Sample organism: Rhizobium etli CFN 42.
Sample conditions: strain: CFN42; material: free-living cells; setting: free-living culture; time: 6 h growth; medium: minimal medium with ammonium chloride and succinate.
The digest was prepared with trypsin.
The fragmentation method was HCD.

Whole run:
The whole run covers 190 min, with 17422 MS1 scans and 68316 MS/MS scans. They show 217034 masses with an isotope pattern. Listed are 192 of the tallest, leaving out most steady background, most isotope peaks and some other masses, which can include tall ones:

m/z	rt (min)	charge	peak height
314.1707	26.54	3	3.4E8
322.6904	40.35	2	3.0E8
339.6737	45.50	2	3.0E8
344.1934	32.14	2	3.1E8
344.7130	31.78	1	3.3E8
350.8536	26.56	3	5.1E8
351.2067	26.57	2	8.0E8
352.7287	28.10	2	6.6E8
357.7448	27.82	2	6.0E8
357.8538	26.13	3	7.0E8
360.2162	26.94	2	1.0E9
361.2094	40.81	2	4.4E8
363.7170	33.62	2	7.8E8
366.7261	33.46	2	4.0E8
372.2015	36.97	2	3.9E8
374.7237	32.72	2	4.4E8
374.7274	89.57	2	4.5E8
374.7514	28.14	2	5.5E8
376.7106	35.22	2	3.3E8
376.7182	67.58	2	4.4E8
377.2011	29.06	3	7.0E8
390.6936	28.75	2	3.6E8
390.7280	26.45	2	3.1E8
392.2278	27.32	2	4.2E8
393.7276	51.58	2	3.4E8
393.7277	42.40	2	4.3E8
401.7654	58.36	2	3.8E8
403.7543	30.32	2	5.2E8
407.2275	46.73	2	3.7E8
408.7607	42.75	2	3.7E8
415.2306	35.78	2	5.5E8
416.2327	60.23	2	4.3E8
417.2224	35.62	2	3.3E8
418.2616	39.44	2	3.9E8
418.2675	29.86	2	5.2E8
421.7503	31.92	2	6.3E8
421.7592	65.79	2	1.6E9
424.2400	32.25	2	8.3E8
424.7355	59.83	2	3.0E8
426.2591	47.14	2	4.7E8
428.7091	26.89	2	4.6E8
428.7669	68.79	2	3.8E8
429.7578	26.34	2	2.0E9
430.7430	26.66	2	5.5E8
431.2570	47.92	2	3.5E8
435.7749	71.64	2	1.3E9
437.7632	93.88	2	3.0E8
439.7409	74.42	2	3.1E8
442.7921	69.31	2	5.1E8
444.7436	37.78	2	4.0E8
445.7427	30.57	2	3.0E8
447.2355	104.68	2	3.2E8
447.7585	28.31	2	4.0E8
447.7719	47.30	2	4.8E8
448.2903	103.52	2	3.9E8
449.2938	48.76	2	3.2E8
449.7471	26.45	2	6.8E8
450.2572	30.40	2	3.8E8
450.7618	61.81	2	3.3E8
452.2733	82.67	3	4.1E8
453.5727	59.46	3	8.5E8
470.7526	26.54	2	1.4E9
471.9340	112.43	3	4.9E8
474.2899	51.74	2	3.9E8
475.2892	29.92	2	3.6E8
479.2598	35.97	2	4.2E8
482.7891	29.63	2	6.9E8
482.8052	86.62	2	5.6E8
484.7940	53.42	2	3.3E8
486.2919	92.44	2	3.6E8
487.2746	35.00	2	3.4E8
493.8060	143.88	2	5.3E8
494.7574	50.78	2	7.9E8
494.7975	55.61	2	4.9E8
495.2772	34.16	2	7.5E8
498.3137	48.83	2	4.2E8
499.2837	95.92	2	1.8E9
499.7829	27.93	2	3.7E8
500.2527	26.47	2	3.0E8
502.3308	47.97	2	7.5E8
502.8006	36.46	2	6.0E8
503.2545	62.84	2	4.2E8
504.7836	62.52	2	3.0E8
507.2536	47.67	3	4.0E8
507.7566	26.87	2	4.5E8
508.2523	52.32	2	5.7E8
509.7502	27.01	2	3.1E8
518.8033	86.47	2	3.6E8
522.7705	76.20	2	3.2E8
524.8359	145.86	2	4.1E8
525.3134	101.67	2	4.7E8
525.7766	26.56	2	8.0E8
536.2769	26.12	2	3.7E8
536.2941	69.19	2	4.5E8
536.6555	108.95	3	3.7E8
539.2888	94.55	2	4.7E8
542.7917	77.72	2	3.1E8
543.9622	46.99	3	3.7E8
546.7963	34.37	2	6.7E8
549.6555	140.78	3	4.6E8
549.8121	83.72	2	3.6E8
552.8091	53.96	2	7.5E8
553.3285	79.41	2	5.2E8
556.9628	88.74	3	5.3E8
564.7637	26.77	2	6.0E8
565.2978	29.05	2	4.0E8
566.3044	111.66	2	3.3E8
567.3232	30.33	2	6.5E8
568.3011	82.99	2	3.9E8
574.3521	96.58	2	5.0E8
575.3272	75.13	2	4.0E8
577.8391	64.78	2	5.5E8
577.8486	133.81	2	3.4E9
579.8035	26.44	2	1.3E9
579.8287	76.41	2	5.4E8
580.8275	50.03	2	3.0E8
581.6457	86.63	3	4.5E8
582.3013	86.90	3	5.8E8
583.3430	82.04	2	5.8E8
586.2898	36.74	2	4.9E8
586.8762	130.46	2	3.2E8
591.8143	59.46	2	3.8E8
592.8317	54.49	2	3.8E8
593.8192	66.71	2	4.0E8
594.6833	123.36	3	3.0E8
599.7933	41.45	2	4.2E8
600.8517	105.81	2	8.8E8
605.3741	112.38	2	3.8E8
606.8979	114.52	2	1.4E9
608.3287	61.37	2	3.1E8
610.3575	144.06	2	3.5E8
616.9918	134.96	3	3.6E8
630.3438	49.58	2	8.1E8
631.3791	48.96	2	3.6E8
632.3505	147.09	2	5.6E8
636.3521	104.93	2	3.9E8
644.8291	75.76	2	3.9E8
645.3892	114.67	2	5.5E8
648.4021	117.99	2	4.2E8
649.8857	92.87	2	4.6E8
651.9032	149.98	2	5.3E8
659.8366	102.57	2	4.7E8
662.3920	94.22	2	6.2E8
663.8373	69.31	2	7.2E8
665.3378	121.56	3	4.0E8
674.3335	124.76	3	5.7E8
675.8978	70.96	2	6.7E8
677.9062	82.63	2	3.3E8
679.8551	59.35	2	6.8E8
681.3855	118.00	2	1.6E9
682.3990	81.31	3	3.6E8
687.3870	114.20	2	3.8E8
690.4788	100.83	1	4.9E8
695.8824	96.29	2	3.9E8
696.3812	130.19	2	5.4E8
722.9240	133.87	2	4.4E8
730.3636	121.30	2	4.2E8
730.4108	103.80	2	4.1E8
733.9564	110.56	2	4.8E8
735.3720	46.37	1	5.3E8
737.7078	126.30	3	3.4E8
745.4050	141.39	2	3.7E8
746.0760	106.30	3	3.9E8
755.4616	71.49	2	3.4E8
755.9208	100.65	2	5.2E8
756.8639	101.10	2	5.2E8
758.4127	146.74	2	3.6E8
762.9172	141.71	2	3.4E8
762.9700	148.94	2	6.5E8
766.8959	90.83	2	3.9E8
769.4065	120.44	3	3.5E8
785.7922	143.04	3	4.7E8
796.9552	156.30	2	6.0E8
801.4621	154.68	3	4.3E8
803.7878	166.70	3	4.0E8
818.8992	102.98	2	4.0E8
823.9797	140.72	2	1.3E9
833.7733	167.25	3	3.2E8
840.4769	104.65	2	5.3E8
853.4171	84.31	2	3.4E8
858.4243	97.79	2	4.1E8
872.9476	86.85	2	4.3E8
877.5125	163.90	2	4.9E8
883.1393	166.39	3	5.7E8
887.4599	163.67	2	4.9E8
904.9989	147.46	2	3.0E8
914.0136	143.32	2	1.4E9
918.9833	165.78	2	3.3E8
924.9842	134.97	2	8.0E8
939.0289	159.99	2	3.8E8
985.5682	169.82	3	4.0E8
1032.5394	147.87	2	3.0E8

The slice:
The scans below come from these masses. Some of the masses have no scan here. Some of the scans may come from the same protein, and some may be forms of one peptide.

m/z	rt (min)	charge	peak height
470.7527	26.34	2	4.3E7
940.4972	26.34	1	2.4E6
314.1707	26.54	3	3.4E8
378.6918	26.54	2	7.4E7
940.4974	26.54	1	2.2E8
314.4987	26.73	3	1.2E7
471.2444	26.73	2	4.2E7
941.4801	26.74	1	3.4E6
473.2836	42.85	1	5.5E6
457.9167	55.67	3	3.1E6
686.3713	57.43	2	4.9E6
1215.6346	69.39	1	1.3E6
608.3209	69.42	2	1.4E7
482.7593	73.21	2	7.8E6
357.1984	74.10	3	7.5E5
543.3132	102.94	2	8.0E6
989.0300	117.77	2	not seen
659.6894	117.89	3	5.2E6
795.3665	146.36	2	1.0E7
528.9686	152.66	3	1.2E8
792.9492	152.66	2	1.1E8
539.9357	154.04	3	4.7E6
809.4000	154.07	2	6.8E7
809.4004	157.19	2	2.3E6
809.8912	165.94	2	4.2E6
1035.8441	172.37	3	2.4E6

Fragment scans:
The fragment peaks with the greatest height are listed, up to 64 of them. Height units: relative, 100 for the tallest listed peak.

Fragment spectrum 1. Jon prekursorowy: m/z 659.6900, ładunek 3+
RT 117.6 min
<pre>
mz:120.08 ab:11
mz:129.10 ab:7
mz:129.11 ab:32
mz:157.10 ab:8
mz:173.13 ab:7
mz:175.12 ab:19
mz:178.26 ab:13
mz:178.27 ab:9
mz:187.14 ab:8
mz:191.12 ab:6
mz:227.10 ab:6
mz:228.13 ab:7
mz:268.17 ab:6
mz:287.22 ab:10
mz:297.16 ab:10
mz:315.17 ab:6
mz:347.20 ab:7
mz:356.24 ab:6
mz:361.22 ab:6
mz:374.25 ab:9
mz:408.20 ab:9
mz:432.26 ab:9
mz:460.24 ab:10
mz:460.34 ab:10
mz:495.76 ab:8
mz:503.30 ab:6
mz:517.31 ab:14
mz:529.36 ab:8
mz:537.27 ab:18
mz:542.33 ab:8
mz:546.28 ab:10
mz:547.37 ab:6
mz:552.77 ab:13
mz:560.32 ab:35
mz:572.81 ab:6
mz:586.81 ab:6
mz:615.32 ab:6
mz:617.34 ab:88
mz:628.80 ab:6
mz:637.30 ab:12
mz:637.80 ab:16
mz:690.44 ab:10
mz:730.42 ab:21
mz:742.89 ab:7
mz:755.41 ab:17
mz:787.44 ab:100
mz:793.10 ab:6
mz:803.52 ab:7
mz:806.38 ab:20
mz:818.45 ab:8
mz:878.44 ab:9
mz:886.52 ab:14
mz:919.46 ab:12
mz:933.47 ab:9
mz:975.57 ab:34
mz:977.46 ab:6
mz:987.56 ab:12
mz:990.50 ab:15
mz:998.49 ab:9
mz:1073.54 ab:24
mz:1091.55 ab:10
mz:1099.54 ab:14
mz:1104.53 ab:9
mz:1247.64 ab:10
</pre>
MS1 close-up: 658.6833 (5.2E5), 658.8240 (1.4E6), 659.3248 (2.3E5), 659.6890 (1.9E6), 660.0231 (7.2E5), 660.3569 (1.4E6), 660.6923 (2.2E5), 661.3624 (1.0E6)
Proposed sequence: GVHNPATELATVGLGGAASVR (99%)
Peak annotations: y9 (787.44) | y7 (617.34) | y6 (560.32) | b11-H2O (1073.54) | y8 (730.42) | b8 (806.38) | y1 (175.12) | b11-H2O^2 (537.27) | b10 (990.50) | y10 (886.52) | y11 (987.56) | b9 (919.46) | b9^2 (460.24) | b11 (1091.55) | b11^2 (546.28) | b13 (1247.64) | y4 (432.26) | b4 (408.20) | b2 (157.10) | b10^2 (495.76) | a2 (129.10) | internal-GLG (228.13) | y5 (503.30) | b12-H2O^2 (586.81) | y3 (361.22) | b13-H2O^2 (615.32)

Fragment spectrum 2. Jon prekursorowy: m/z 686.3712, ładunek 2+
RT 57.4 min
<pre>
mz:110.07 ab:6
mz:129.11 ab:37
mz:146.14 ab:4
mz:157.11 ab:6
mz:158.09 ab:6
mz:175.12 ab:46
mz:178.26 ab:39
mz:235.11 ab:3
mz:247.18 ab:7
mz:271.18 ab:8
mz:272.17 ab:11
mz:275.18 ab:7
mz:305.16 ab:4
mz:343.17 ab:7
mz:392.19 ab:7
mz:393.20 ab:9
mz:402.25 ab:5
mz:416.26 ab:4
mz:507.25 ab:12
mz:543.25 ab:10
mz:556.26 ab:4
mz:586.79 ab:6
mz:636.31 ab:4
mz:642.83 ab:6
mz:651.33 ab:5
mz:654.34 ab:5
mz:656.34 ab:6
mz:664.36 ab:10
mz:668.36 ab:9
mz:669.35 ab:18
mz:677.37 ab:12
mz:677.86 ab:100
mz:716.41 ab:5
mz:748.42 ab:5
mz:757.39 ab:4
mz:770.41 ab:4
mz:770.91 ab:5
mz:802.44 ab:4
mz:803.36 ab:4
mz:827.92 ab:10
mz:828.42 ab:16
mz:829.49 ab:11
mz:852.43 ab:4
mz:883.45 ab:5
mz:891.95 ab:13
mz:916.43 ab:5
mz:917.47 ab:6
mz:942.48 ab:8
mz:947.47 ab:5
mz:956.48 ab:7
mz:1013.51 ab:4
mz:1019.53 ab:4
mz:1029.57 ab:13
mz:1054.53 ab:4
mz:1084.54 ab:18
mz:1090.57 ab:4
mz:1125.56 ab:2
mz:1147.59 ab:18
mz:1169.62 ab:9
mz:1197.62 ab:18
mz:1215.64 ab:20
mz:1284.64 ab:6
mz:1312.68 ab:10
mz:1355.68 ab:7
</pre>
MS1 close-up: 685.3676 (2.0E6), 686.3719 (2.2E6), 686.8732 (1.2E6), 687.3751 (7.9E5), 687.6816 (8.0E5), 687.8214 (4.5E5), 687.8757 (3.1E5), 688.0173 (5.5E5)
Proposed sequence: RGEAELTAQGALR (99%)
Peak annotations: parent-NH3^2 (677.86) | y1 (175.12) | y12 (1215.64) | b11 (1084.54) | b12 (1197.62) | b8 (828.42) | y10 (1029.57) | b10^2 (507.25) | parent-H2O^2 (677.37) | y8 (829.49) | b5 (543.25) | a12 (1169.62) | y2-NH3 (271.18) | b9 (956.48) | b3 (343.17) | y1-H2O (157.11) | y1-NH3 (158.09) | b6 (656.34) | y7 (716.41) | b7 (757.39) | b10 (1013.51) | y4 (416.26)

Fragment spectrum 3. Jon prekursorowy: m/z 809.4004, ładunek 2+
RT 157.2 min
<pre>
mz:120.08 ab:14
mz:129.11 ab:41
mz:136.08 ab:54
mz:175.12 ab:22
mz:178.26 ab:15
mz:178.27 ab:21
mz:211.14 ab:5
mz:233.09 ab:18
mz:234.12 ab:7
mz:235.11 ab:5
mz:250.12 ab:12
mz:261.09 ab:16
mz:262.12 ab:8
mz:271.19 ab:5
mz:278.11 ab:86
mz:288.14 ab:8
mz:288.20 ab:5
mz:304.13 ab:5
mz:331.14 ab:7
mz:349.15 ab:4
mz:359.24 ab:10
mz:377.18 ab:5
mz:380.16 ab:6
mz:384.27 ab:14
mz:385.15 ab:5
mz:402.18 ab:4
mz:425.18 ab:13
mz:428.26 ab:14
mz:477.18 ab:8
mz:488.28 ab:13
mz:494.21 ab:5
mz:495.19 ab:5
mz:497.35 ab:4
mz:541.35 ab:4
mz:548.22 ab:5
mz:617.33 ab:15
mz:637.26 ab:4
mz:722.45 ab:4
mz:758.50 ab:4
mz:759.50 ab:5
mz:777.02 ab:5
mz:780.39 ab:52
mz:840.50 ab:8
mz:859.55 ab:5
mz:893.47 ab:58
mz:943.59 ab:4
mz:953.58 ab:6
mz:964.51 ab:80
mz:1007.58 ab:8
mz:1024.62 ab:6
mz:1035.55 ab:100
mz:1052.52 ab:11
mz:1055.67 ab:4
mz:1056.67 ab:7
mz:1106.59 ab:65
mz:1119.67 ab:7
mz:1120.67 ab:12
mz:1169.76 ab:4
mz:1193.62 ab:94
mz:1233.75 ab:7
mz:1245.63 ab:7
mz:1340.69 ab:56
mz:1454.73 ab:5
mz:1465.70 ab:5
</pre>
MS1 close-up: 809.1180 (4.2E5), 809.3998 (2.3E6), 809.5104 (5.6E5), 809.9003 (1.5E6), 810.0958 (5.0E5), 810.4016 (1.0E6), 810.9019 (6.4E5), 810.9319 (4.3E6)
Proposed sequence: YNFSAAALYEEAIR (99%)
Peak annotations: y9 (1035.55) | y11 (1193.62) | b2 (278.11) | y8 (964.51) | y10 (1106.59) | y7 (893.47) | y12 (1340.69) | imm. Y (136.08) | y6 (780.39) | y1 (175.12) | b2-NH3 (261.09) | y5 (617.33) | imm. F (120.08) | y4 (488.28) | b3 (425.18) | a2 (250.12) | y3 (359.24) | internal-NF (262.12) | internal-NFS-H2O (331.14) | internal-NF-CO (234.12) | internal-FSAA (377.18) | b4-H2O (494.21) | internal-FS (235.11) | b4-NH3 (495.19) | y13 (1454.73) | y2 (288.20) | internal-NFS (349.15) | b6-NH3 (637.26)

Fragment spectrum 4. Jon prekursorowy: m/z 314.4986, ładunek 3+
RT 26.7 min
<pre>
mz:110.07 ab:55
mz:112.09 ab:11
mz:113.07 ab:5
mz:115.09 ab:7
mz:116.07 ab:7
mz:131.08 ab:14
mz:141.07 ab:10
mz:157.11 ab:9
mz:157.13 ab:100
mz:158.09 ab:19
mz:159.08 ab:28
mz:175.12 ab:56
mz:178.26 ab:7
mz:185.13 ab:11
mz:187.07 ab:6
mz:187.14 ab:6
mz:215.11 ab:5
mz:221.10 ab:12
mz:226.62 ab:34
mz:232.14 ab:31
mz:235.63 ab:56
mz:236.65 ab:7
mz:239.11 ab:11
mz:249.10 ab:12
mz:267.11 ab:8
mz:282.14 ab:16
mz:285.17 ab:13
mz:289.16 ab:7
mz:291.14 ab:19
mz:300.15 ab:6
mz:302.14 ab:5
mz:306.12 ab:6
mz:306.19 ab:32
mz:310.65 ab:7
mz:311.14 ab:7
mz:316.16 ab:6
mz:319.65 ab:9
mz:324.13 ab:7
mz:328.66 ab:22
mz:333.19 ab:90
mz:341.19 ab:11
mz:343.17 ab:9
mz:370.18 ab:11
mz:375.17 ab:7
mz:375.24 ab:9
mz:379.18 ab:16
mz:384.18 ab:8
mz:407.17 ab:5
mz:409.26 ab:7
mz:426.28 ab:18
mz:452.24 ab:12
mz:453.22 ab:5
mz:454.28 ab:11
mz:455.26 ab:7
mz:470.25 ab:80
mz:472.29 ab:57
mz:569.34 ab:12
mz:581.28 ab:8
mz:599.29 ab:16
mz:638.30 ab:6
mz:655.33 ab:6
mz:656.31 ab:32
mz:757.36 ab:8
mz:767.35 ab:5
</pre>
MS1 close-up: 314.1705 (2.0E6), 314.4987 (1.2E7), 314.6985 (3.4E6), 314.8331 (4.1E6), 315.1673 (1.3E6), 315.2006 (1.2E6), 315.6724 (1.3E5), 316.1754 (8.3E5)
Proposed sequence: ALTGQ[+0.9840]HTGR (99%)
Peak annotations: a2 (157.13) | y3 (333.19) | y4 (470.25) | y4^2 (235.63) | y1 (175.12) | imm. H (110.07) | y4-H2O^2 (226.62) | y6 (656.31) | y2 (232.14) | internal-TG (159.08) | y6^2 (328.66) | y5-H2O^2 (291.14) | y1-NH3 (158.09) | y5 (599.29) | y7^2 (379.18) | internal-TG-CO (131.08) | internal-HT-H2O (221.10) | y4-H2O (452.24) | internal-HT (239.11) | imm. R-NH3 (112.09) | y7-H2O^2 (370.18) | b2 (185.13) | internal-TG-H2O (141.07) | y6-H2O^2 (319.65) | y1-H2O (157.11) | y7 (757.36) | internal-Q[+0.9840]H (267.11) | y5-H2O (581.28) | internal-GQ[+0.9840]H (324.13) | y3-NH3 (316.16) | y6-H2O (638.30) | internal-GQ[+0.9840] (187.07) | y5^2 (300.15) | y4-NH3 (453.22) | y2-NH3 (215.11)

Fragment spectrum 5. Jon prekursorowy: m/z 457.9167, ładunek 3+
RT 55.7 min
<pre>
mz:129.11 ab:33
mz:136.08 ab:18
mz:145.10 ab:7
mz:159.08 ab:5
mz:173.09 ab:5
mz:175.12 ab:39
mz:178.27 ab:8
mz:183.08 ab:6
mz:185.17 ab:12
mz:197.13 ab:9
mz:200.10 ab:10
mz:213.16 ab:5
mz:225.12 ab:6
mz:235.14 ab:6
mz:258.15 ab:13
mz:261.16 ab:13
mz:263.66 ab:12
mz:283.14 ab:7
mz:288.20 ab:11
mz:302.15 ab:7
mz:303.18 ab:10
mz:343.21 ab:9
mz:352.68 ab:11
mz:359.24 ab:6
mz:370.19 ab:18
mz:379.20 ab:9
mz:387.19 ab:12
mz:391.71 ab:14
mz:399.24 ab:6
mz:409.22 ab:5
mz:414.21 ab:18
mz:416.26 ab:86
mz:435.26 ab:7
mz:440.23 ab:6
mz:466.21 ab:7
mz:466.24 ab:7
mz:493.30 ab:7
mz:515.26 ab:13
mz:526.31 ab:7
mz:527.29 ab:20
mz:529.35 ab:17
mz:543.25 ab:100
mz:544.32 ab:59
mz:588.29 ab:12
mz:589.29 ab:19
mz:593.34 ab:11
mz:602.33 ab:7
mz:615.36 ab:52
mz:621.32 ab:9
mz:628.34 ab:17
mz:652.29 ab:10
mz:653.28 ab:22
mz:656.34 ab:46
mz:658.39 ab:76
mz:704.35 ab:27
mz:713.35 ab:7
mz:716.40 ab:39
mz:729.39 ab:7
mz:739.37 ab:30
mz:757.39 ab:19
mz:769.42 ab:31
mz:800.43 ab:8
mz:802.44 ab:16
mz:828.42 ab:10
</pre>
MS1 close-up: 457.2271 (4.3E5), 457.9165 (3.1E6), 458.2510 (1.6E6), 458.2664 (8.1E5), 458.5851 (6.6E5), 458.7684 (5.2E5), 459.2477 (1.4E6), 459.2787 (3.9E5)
Same neutral mass as scan 2, at another charge, but 2 min earlier. Recurring here: scan 2's b5, b6, b7, b8, y1, y4 and y7.
Proposed sequence: RGEAELTAQGALR (99%)
Peak annotations: b5 (543.25) | y4 (416.26) | y5 (544.32) | y6 (615.36) | b6 (656.34) | y1 (175.12) | y7 (716.40) | b7-H2O (739.37) | y5-NH3 (527.29) | b7 (757.39) | b7-H2O^2 (370.19) | b4 (414.21) | a6 (628.34) | a5 (515.26) | y2 (288.20) | b8 (828.42) | internal-AQ (200.10) | b7^2 (379.20) | a8 (800.43) | internal-TA-CO (145.10) | a7 (729.39) | y3 (359.24) | y4-NH3 (399.24) | internal-TA (173.09)

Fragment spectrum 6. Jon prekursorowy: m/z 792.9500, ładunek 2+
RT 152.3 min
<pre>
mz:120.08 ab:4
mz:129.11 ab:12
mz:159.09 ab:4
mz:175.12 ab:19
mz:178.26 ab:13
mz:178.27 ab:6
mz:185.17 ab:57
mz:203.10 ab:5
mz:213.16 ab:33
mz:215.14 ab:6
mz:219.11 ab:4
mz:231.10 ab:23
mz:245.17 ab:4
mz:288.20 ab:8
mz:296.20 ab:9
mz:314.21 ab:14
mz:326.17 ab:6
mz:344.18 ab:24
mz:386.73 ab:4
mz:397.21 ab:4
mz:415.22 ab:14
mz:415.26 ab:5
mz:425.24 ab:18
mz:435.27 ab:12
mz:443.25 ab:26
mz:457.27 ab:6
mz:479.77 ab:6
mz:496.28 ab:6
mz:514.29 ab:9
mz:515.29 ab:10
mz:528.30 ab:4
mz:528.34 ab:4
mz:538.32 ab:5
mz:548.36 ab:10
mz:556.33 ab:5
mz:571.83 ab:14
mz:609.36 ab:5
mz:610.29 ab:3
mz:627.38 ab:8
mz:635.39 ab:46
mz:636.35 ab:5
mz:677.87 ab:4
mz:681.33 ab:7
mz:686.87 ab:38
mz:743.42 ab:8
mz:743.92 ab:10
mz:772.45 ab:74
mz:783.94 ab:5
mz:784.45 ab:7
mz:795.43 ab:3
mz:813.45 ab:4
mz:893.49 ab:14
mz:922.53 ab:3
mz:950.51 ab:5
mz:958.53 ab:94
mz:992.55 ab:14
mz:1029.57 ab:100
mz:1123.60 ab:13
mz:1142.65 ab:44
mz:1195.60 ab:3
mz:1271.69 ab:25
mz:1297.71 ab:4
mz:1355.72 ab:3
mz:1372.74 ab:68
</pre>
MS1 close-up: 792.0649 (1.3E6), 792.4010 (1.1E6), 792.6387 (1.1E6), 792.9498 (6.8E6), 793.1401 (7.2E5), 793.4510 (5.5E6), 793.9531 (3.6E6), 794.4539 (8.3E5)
Proposed sequence: VITELAWHSLFIR (99%)
Peak annotations: y8 (1029.57) | y7 (958.53) | y6 (772.45) | y11 (1372.74) | a2 (185.17) | y5 (635.39) | y9 (1142.65) | y11^2 (686.87) | b2 (213.16) | b4 (443.25) | y10 (1271.69) | internal-ITE (344.18) | internal-TE (231.10) | y1 (175.12) | b4-H2O (425.24) | b3 (314.21) | y9^2 (571.83) | internal-TELA (415.22) | y3 (435.27) | y8^2 (515.29) | y4 (548.36) | y12^2 isotope (743.92) | b3-H2O (296.20) | y12^2 (743.42) | y2 (288.20) | b6 (627.38) | parent-H2O^2 isotope (784.45) | internal-IT (215.14) | internal-ITEL (457.27) | internal-ITE-H2O (326.17) | y7^2 (479.77) | b8 (950.51) | b5 (556.33) | b6-H2O (609.36) | b5-H2O (538.32) | internal-TE-CO (203.10) | parent-H2O^2 (783.94) | a4 (415.26) | y10^2 (636.35) | b7 (813.45) | y6^2 (386.73) | imm. F (120.08) | b11 (1297.71) | a5 (528.34) | imm. W (159.09) | y11-H2O^2 (677.87) | y11-NH3 (1355.72)

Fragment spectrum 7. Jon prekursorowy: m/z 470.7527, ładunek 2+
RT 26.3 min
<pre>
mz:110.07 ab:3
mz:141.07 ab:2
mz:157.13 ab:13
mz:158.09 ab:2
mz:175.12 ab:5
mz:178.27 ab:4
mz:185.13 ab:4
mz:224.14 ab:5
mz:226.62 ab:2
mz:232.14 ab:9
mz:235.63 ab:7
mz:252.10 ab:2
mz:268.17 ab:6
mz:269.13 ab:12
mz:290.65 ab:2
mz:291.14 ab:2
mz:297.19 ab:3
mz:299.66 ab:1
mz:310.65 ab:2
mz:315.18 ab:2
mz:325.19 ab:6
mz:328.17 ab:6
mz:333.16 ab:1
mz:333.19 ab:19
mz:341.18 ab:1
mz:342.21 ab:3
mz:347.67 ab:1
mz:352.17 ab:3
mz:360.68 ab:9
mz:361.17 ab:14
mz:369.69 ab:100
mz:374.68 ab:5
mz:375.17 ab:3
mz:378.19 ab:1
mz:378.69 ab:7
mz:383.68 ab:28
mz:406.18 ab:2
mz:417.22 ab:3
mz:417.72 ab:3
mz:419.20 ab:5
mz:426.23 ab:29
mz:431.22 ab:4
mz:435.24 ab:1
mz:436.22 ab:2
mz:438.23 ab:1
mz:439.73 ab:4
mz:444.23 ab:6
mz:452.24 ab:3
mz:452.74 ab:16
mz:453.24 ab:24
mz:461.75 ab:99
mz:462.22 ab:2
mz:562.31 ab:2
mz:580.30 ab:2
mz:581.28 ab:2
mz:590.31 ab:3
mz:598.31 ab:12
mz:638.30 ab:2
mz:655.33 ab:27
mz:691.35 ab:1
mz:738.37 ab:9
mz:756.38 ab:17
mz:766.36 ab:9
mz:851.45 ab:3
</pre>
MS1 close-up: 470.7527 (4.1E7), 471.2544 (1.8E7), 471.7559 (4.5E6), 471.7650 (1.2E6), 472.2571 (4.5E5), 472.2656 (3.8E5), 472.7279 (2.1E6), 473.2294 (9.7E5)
Compared with scan 4, the neutral mass is about 0.98 Da lighter. Shared peaks include that scan's b2, y1, y2, y3 and y4^2. Moved by the same mass, divided by the ion's charge: scan 4's y5 to 598.31, y5^2 to 299.66, y6 to 655.33, y6^2 to 328.17, y7 to 756.38.
Proposed sequence: ALTGQHTGR (99%)
Peak annotations: y7-H2O^2 (369.69) | parent-H2O^2 (461.75) | y8-H2O^2 (426.23) | y6 (655.33) | y3 (333.19) | y7 (756.38) | a2 (157.13) | y5 (598.31) | y2 (232.14) | y7-H2O (738.37) | y7^2 (378.69) | y4^2 (235.63) | y6^2 (328.17) | b3-H2O (268.17) | b4-H2O (325.19) | y1 (175.12) | b2 (185.13) | y4-H2O (452.24) | y8-H2O (851.45) | b6-H2O (590.31) | imm. H (110.07) | y5-NH3^2 (291.14) | y5-H2O^2 (290.65) | y5-NH3 (581.28) | y1-NH3 (158.09) | y6-NH3 (638.30) | y5-H2O (580.30) | y4-H2O^2 (226.62) | y3-H2O (315.18) | b7-H2O (691.35) | y5^2 (299.66) | y8^2 (435.24)

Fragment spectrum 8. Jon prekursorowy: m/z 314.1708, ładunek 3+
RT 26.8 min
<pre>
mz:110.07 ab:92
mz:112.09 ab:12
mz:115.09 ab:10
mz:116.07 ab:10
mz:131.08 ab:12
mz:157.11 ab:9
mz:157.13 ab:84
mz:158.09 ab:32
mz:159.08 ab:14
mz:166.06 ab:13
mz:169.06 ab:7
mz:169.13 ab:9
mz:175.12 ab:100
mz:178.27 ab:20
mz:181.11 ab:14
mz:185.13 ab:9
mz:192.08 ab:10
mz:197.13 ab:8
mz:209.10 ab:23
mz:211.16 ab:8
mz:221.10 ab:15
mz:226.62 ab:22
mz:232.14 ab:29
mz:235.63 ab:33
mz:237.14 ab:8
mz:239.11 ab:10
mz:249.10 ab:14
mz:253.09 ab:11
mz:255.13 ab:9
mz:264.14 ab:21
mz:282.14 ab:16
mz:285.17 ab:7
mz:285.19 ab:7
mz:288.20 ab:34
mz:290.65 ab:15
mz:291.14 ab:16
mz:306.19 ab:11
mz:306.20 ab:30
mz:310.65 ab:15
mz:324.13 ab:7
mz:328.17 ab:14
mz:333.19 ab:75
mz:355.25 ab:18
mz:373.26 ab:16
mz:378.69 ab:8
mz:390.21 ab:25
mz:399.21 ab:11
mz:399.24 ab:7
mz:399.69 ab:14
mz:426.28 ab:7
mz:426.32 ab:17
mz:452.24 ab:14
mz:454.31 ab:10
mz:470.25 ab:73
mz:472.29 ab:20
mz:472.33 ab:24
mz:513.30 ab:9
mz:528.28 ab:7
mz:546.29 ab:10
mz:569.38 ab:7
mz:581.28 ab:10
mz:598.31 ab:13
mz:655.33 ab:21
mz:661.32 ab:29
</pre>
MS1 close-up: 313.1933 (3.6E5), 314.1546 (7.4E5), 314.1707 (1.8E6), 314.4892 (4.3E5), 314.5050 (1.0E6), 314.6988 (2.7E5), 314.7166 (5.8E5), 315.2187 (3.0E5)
The same neutral mass as scan 7, in a different charge state and at about the same time. Shared peaks include scan 7's y1, y2, y3, y4^2, y5, y6, y6^2 and y7^2.
Proposed sequence: ALTGQHTGR (99%)
Peak annotations: y1 (175.12) | imm. H (110.07) | a2 (157.13) | y3 (333.19) | y4 (470.25) | y4^2 (235.63) | y1-NH3 (158.09) | y2 (232.14) | y4-H2O^2 (226.62) | y6 (655.33) | y5-NH3^2 (291.14) | y5-H2O^2 (290.65) | internal-HT-H2O (221.10) | y4-H2O (452.24) | y6^2 (328.17) | internal-TG (159.08) | y5 (598.31) | internal-TG-CO (131.08) | imm. R-NH3 (112.09) | internal-HT (239.11) | y5-NH3 (581.28) | y1-H2O (157.11) | b2 (185.13) | y7^2 (378.69)

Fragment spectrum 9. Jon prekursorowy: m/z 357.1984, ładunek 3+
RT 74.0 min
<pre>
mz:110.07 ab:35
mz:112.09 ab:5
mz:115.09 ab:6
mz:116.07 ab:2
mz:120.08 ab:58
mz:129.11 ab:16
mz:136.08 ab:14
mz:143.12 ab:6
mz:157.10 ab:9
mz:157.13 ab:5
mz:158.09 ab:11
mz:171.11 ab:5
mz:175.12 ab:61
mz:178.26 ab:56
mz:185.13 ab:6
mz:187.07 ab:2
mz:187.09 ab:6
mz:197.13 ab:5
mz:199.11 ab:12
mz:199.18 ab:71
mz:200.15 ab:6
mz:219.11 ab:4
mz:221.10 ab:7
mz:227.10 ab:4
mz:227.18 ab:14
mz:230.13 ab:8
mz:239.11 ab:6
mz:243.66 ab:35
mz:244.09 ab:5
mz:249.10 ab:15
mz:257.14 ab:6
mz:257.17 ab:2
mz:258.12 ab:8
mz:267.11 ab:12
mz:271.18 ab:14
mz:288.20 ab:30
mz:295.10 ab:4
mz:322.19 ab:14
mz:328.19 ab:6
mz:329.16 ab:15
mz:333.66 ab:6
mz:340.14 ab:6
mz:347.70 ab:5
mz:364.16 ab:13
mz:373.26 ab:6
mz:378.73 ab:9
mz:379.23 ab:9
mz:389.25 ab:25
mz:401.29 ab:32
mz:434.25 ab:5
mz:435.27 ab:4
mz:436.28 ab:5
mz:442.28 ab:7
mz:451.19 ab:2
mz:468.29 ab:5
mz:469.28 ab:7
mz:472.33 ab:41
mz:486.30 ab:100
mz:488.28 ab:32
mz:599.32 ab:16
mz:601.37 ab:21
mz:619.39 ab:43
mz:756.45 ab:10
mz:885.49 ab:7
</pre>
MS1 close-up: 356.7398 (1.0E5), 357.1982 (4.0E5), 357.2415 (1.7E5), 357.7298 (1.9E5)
Proposed sequence: SPEHFALLR (99%)
Peak annotations: y1 (175.12) | imm. F (120.08) | y5 (619.39) | y4 (472.33) | imm. H (110.07) | y3 (401.29) | y2 (288.20) | y2-NH3 (271.18) | internal-PEH (364.16) | y1-NH3 (158.09) | y6 (756.45) | a2 (157.10) | y6^2 (378.73) | y7 (885.49) | y8^3 (328.19) | y7-H2O^2 (434.25) | imm. R-NH3 (112.09) | b4 (451.19)

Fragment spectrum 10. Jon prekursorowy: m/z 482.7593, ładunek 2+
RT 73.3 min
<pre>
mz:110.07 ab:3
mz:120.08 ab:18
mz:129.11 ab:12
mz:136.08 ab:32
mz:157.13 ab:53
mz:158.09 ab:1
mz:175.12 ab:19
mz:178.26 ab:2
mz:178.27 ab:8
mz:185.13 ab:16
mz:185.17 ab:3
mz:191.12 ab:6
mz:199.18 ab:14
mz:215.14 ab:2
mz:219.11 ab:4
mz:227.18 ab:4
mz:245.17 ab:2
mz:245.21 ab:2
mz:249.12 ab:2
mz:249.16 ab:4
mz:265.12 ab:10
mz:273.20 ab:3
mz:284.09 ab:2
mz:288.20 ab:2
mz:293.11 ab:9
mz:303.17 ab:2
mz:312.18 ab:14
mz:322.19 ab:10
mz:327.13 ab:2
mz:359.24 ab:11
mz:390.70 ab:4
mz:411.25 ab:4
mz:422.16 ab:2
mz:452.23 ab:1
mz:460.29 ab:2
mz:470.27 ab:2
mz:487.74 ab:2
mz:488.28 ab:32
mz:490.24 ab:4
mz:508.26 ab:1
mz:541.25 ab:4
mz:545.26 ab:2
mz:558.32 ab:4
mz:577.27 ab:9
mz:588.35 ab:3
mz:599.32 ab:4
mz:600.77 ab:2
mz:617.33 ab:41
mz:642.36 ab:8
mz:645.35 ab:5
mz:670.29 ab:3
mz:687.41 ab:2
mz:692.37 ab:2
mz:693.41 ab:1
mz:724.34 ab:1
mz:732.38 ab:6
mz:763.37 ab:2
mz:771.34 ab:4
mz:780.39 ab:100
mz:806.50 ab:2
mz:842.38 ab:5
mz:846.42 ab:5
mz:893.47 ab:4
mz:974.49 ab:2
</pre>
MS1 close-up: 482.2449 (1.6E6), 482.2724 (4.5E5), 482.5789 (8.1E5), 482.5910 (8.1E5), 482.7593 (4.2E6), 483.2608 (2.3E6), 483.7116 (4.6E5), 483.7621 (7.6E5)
Relative to scan 3, the neutral mass is about 653.28 Da lighter. The peaks in common include scan 3's y1, y2, y3, y4, y5, y6 and y7.
Proposed sequence: ALYEEAIR (99%)
Peak annotations: y6 (780.39) | a2 (157.13) | y5 (617.33) | imm. Y (136.08) | y4 (488.28) | y1 (175.12) | b2 (185.13) | y3 (359.24) | internal-YE-CO (265.12) | internal-YE (293.11) | y5-H2O (599.32) | y6^2 (390.70) | y7 (893.47) | y4-H2O (470.27) | y2 (288.20) | y6-NH3 (763.37) | internal-YEE (422.16) | y1-NH3 (158.09)

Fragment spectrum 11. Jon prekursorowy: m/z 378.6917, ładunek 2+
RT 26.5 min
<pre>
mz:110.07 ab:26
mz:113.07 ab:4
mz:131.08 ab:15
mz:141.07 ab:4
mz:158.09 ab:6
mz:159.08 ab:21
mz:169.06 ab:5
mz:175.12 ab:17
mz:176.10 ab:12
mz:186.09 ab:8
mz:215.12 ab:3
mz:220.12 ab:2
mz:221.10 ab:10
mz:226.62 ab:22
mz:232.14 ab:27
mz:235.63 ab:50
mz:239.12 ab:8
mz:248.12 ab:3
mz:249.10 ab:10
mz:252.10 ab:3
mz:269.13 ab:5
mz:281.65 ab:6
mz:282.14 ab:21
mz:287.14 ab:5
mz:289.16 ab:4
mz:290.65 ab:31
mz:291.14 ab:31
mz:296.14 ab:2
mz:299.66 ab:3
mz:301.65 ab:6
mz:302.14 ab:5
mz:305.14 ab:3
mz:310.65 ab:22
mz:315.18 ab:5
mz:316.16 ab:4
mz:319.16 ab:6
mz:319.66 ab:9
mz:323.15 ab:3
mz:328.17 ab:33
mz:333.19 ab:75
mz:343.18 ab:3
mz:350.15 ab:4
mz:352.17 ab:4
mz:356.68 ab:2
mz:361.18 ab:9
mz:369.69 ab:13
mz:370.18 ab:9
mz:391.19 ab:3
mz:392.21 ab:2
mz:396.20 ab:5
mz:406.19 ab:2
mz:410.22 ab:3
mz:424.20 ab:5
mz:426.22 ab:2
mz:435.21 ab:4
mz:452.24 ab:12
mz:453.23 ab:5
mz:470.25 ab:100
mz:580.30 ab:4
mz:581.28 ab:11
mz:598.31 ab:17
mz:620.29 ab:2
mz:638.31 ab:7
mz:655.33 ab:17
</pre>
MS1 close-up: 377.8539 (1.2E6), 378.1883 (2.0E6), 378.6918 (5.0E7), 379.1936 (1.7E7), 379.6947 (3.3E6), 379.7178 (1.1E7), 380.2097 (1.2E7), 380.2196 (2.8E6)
Compared with scan 8, the neutral mass is about 184.12 Da lighter. The two peak together, so the shorter may have broken off the longer in the ion source. Shared peaks include that scan's y1, y2, y3, y4, y4^2, y5, y6 and y6^2.
Proposed sequence: TGQHTGR (99%)
Peak annotations: y4 (470.25) | y3 (333.19) | y4^2 (235.63) | y6^2 (328.17) | y5-H2O^2 (290.65) | y5-NH3^2 (291.14) | y2 (232.14) | imm. H (110.07) | y4-H2O^2 (226.62) | b2 (159.08) | y6 (655.33) | y5 (598.31) | y1 (175.12) | a2 (131.08) | parent-H2O^2 (369.69) | y4-H2O (452.24) | y5-NH3 (581.28) | internal-HT-H2O (221.10) | y6-NH3^2 (319.66) | parent-NH3^2 (370.18) | internal-GQ (186.09) | internal-HT (239.12) | y6-NH3 (638.31) | y6-H2O^2 (319.16) | y1-NH3 (158.09) | a4 (396.20) | y4-NH3 (453.23) | b4 (424.20) | b3-H2O (269.13) | y3-H2O (315.18) | b3 (287.14) | y3-NH3 (316.16) | y5-H2O (580.30) | b2-H2O (141.07) | y5^2 (299.66) | y2-NH3 (215.12) | internal-GQH (323.15) | b4-H2O (406.19) | internal-HTG (296.14)

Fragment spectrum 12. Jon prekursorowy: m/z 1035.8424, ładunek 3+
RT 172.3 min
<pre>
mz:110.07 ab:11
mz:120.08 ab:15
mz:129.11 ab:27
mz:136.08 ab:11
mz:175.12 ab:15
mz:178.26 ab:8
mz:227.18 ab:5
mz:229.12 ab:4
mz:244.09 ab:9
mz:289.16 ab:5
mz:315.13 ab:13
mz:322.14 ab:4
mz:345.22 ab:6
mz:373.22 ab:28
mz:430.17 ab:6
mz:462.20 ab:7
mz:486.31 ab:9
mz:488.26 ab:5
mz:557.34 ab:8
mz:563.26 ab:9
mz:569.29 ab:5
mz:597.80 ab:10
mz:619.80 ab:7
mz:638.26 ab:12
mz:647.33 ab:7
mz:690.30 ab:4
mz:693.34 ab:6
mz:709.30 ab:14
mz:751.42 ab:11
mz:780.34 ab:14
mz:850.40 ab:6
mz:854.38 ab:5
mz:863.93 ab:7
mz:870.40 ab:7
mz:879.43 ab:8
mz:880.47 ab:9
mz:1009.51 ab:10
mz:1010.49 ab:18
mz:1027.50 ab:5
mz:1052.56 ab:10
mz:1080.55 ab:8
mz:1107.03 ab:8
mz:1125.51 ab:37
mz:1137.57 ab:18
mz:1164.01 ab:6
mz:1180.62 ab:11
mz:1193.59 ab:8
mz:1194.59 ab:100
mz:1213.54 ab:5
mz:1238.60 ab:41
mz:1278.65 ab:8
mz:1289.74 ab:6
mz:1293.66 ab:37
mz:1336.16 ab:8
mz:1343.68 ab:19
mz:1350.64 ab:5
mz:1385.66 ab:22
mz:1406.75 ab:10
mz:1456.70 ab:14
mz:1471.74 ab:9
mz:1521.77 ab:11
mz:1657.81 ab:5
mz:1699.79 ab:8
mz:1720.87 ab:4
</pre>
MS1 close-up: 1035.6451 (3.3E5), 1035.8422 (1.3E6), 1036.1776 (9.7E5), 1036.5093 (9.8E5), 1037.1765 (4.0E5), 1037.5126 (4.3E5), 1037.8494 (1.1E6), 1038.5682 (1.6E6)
Proposed sequence: DDMLAHAAGKDLFAQDLVGGAEEGHALPTR (99%)
Peak annotations: y12 (1194.59) | b12 (1238.60) | b11 (1125.51) | y13 (1293.66) | y3 (373.22) | b13 (1385.66) | y11 (1137.57) | y1 (175.12) | imm. F (120.08) | b14 (1456.70) | internal-AQD (315.13) | y7 (751.42) | y15 (1521.77) | imm. H (110.07) | y9 (1009.51) | y14 (1406.75) | y12^2 (597.80) | y8 (880.47) | b11^2 (563.26) | y4 (486.31) | internal-QD (244.09) | b16 (1699.79) | y5 (557.34) | y10 (1080.55) | y13^2 (647.33) | internal-FAQD (462.20) | b12^2 (619.80) | b16^2 (850.40) | b13^2 (693.34) | y11^2 (569.29) | internal-DL (229.12) | y17 (1720.87)

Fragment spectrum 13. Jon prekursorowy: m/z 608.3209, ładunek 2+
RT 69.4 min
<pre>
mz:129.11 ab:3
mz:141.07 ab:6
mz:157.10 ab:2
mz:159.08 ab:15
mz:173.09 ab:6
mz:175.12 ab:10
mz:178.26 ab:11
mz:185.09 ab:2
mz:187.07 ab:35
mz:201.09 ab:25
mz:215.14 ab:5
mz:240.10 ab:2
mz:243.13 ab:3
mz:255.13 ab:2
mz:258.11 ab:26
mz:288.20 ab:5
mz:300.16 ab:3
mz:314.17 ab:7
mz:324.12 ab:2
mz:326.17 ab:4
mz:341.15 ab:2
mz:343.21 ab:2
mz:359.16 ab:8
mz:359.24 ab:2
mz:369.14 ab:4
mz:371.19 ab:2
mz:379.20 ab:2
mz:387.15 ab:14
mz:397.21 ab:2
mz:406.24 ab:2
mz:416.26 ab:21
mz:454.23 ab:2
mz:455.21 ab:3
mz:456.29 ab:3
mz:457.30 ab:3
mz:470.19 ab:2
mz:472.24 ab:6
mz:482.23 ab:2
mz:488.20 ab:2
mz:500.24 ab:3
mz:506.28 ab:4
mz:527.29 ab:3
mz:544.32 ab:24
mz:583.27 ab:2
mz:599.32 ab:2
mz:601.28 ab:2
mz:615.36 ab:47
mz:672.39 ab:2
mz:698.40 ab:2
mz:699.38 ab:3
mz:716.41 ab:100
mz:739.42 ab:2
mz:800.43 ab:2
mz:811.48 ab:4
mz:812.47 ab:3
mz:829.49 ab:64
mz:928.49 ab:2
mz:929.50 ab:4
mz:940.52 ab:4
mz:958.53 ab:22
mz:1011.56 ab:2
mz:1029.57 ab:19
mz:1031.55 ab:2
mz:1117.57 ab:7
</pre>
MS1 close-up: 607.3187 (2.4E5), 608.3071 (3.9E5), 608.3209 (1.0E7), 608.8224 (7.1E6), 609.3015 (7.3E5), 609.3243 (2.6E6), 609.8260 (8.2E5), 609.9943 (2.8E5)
Compared with scan 2, the neutral mass is about 156.10 Da lighter. The peaks in common include that scan's y1, y4, y7, y8 and y10. Moved by the same mass: that scan's b3 to 187.07 (b2 here), b5 to 387.15 (b4 here), b6 to 500.24 (b5 here), b7 to 601.28 (b6 here).
Proposed sequence: GEAELTAQGALR (99%)
Peak annotations: y7 (716.41) | y8 (829.49) | y6 (615.36) | b2 (187.07) | b3 (258.11) | internal-EA (201.09) | y5 (544.32) | y9 (958.53) | y4 (416.26) | y10 (1029.57) | a2 (159.08) | b4 (387.15) | y1 (175.12) | a4 (359.16) | internal-AEL (314.17) | a5 (472.24) | internal-TA (173.09) | internal-LT (215.14) | y2 (288.20) | y8-H2O (811.48) | y9-H2O (940.52) | b4-H2O (369.14) | y10-H2O^2 (506.28) | b5 (500.24) | y7-NH3 (699.38) | y8-NH3 (812.47) | internal-EL (243.13) | y5-NH3 (527.29) | y3 (359.24) | b5-H2O (482.23) | y10-H2O (1011.56) | b3-H2O (240.10) | y8-H2O^2 (406.24) | b6-H2O (583.27) | b6 (601.28) | y7-H2O (698.40) | parent-H2O^2 (599.32)

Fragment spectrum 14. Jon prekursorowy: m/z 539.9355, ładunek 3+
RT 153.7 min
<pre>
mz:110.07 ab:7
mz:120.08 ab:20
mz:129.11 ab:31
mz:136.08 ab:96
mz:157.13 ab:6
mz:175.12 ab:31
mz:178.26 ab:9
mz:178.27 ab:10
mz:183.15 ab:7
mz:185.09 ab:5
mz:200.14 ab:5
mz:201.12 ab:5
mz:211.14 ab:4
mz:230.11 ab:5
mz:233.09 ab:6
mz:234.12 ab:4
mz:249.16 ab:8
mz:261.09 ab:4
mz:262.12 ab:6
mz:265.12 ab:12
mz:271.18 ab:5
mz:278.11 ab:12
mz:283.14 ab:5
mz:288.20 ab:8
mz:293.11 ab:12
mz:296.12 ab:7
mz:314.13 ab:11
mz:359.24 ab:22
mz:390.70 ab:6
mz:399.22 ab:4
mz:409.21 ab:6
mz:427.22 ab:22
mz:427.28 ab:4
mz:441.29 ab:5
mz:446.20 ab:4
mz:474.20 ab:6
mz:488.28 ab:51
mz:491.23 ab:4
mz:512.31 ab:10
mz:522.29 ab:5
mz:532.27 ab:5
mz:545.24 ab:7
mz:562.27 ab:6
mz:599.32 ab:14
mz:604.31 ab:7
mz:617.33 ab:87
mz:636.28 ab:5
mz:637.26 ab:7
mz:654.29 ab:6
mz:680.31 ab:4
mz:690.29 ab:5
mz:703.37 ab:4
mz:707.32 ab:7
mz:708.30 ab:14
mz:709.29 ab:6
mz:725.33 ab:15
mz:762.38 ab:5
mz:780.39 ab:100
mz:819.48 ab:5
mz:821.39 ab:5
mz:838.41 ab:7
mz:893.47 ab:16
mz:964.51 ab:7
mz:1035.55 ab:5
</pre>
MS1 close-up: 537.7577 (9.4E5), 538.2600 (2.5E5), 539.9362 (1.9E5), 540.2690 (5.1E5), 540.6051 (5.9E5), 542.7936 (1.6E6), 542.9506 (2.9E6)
Same neutral mass as scan 3, in a different charge state, but 3 min earlier. Shared peaks include scan 3's y2, y3, y4, y5, y6, y7, y8 and y9.
Proposed sequence: YNFSAAALYEEAIR (99%)
Peak annotations: y6 (780.39) | imm. Y (136.08) | y5 (617.33) | y4 (488.28) | y1 (175.12) | y3 (359.24) | imm. F (120.08) | y7 (893.47) | b7 (725.33) | y5-H2O (599.32) | b7-NH3 (708.30) | internal-YE-CO (265.12) | b2 (278.11) | internal-YE (293.11) | y2 (288.20) | y8 (964.51) | b8 (838.41) | b7-H2O (707.32) | b6-NH3 (637.26) | internal-NF (262.12) | y6^2 (390.70) | b6 (654.29) | y2-NH3 (271.18) | y9 (1035.55) | internal-SAA (230.11) | b8-NH3 (821.39) | y6-H2O (762.38) | b6-H2O (636.28) | internal-NF-CO (234.12) | b2-NH3 (261.09)

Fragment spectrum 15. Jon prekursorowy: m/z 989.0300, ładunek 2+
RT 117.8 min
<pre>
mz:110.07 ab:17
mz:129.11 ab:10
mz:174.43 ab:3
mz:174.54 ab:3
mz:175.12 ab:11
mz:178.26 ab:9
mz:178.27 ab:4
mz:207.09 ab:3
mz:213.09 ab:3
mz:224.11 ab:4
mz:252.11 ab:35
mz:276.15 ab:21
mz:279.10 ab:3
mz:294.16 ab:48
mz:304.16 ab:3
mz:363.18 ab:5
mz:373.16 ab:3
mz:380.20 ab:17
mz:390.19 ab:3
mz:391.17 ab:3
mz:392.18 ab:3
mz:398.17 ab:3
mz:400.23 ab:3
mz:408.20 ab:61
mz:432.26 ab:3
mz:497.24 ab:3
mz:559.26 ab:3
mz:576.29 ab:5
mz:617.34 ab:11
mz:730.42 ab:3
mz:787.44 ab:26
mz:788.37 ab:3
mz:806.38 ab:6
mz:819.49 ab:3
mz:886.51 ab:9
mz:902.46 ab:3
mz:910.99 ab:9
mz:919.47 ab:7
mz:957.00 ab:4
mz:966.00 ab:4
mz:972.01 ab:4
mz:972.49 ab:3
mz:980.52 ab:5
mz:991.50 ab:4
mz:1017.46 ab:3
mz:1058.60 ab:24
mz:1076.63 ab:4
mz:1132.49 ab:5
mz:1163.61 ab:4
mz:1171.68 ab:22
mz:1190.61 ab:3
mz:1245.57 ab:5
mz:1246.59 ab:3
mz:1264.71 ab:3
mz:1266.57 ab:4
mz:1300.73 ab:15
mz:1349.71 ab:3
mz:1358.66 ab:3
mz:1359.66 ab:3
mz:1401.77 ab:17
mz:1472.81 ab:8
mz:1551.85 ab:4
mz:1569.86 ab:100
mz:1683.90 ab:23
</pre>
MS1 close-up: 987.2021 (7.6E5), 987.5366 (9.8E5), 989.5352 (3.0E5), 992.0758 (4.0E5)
The same neutral mass as scan 1, in a different charge state and at about the same time. The peaks in common include that scan's b8, b9, y1, y4, y7, y8, y9 and y10.
Proposed sequence: GVHNPATELATVGLGGAASVR (99%)
Peak annotations: y17 (1569.86) | b4 (408.20) | b3 (294.16) | internal-HN (252.11) | y9 (787.44) | y12 (1058.60) | y18 (1683.90) | y13 (1171.68) | b3-H2O (276.15) | y15 (1401.77) | a4 (380.20) | imm. H (110.07) | y14 (1300.73) | y7 (617.34) | y1 (175.12) | y10 (886.51) | y19^2 (910.99) | y16 (1472.81) | b9 (919.47) | b8 (806.38) | parent-NH3^2 (980.52) | b6 (576.29) | y17-H2O (1551.85) | internal-HN-CO (224.11) | b6-NH3 (559.26) | b4-H2O (390.19) | y4 (432.26) | y8 (730.42) | b8-H2O (788.37) | b4-NH3 (391.17) | b10-H2O (972.49)

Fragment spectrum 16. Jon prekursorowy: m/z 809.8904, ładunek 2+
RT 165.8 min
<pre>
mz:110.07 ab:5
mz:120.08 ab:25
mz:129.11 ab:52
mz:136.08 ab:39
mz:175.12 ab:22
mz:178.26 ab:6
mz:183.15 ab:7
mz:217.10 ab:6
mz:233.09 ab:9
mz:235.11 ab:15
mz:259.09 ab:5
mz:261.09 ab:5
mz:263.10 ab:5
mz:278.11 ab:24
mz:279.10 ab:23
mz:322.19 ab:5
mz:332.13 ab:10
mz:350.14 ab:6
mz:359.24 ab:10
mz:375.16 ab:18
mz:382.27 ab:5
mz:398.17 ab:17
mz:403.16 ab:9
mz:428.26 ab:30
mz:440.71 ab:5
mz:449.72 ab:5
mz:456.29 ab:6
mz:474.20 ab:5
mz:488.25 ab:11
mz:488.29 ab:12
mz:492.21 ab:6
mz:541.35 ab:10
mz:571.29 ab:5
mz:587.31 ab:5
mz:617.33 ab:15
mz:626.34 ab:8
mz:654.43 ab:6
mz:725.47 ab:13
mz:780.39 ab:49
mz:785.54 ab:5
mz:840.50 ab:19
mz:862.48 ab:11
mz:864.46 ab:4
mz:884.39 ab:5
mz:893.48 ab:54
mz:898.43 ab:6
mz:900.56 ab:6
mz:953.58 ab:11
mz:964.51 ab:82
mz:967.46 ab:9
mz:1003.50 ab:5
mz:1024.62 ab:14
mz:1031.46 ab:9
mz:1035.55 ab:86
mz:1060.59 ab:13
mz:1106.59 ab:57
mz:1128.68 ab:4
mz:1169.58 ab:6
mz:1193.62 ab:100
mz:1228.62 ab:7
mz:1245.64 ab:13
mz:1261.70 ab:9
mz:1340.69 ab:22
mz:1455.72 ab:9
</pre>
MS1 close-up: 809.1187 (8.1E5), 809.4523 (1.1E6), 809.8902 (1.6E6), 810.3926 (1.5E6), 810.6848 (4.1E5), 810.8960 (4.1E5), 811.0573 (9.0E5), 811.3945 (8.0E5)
Against scan 3, the neutral mass is about 0.98 Da heavier. Shared peaks include that scan's y5, y6, y7, y8, y9, y10, y11 and y12. Shifted by that mass: scan 3's b2 to 279.10, y13 to 1455.72.
Proposed sequence: YN[+0.9840]FSAAALYEEAIR (98%)
Peak annotations: y11 (1193.62) | y9 (1035.55) | y8 (964.51) | y10 (1106.59) | y7 (893.48) | y6 (780.39) | imm. Y (136.08) | imm. F (120.08) | b2 (279.10) | y1 (175.12) | y12 (1340.69) | a3 (398.17) | y5 (617.33) | internal-FS (235.11) | y4 (488.29) | y3 (359.24) | internal-N[+0.9840]FS-H2O (332.13) | y13 (1455.72) | internal-FS-H2O (217.10) | internal-N[+0.9840]FS (350.14) | internal-N[+0.9840]F (263.10) | b2-H2O (261.09) | internal-EE (259.09)

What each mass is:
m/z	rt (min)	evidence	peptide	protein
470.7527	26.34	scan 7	ALTGQHTGR	pckA
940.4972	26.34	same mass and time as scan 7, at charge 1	ALTGQHTGR	pckA
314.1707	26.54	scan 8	ALTGQHTGR	pckA
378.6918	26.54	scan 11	TGQHTGR	pckA
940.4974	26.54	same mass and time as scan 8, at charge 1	ALTGQHTGR	pckA
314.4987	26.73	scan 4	ALTGQ[+0.9840]HTGR	pckA
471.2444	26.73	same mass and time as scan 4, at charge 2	ALTGQ[+0.9840]HTGR	pckA
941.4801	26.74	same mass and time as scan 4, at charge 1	ALTGQ[+0.9840]HTGR	pckA
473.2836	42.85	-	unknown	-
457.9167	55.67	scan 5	RGEAELTAQGALR	pckA
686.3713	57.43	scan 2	RGEAELTAQGALR	pckA
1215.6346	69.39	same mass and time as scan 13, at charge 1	GEAELTAQGALR	pckA
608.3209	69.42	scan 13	GEAELTAQGALR	pckA
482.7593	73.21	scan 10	ALYEEAIR	pckA
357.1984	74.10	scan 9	SPEHFALLR	pckA
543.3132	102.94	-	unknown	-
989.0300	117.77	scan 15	GVHNPATELATVGLGGAASVR	pckA
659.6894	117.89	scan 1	GVHNPATELATVGLGGAASVR	pckA
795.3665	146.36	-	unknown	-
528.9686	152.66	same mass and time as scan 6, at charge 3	VITELAWHSLFIR	pckA
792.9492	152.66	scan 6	VITELAWHSLFIR	pckA
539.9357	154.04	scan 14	YNFSAAALYEEAIR	pckA
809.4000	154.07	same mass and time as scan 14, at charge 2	YNFSAAALYEEAIR	pckA
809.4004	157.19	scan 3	YNFSAAALYEEAIR	pckA
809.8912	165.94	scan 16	YN[+0.9840]FSAAALYEEAIR	pckA
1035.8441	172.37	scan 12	DDMLAHAAGKDLFAQDLVGGAEEGHALPTR	pckA

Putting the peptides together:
- Scans 1, 2, 3, 4, 5, 6, 7, 8, 9, 10, 11, 12, 13, 14, 15 and 16: 10 peptides of Phosphoenolpyruvate carboxykinase (ATP) (pckA, Q2KE66). These scans cover residues 5-61 and 87-138 of its 536 residues.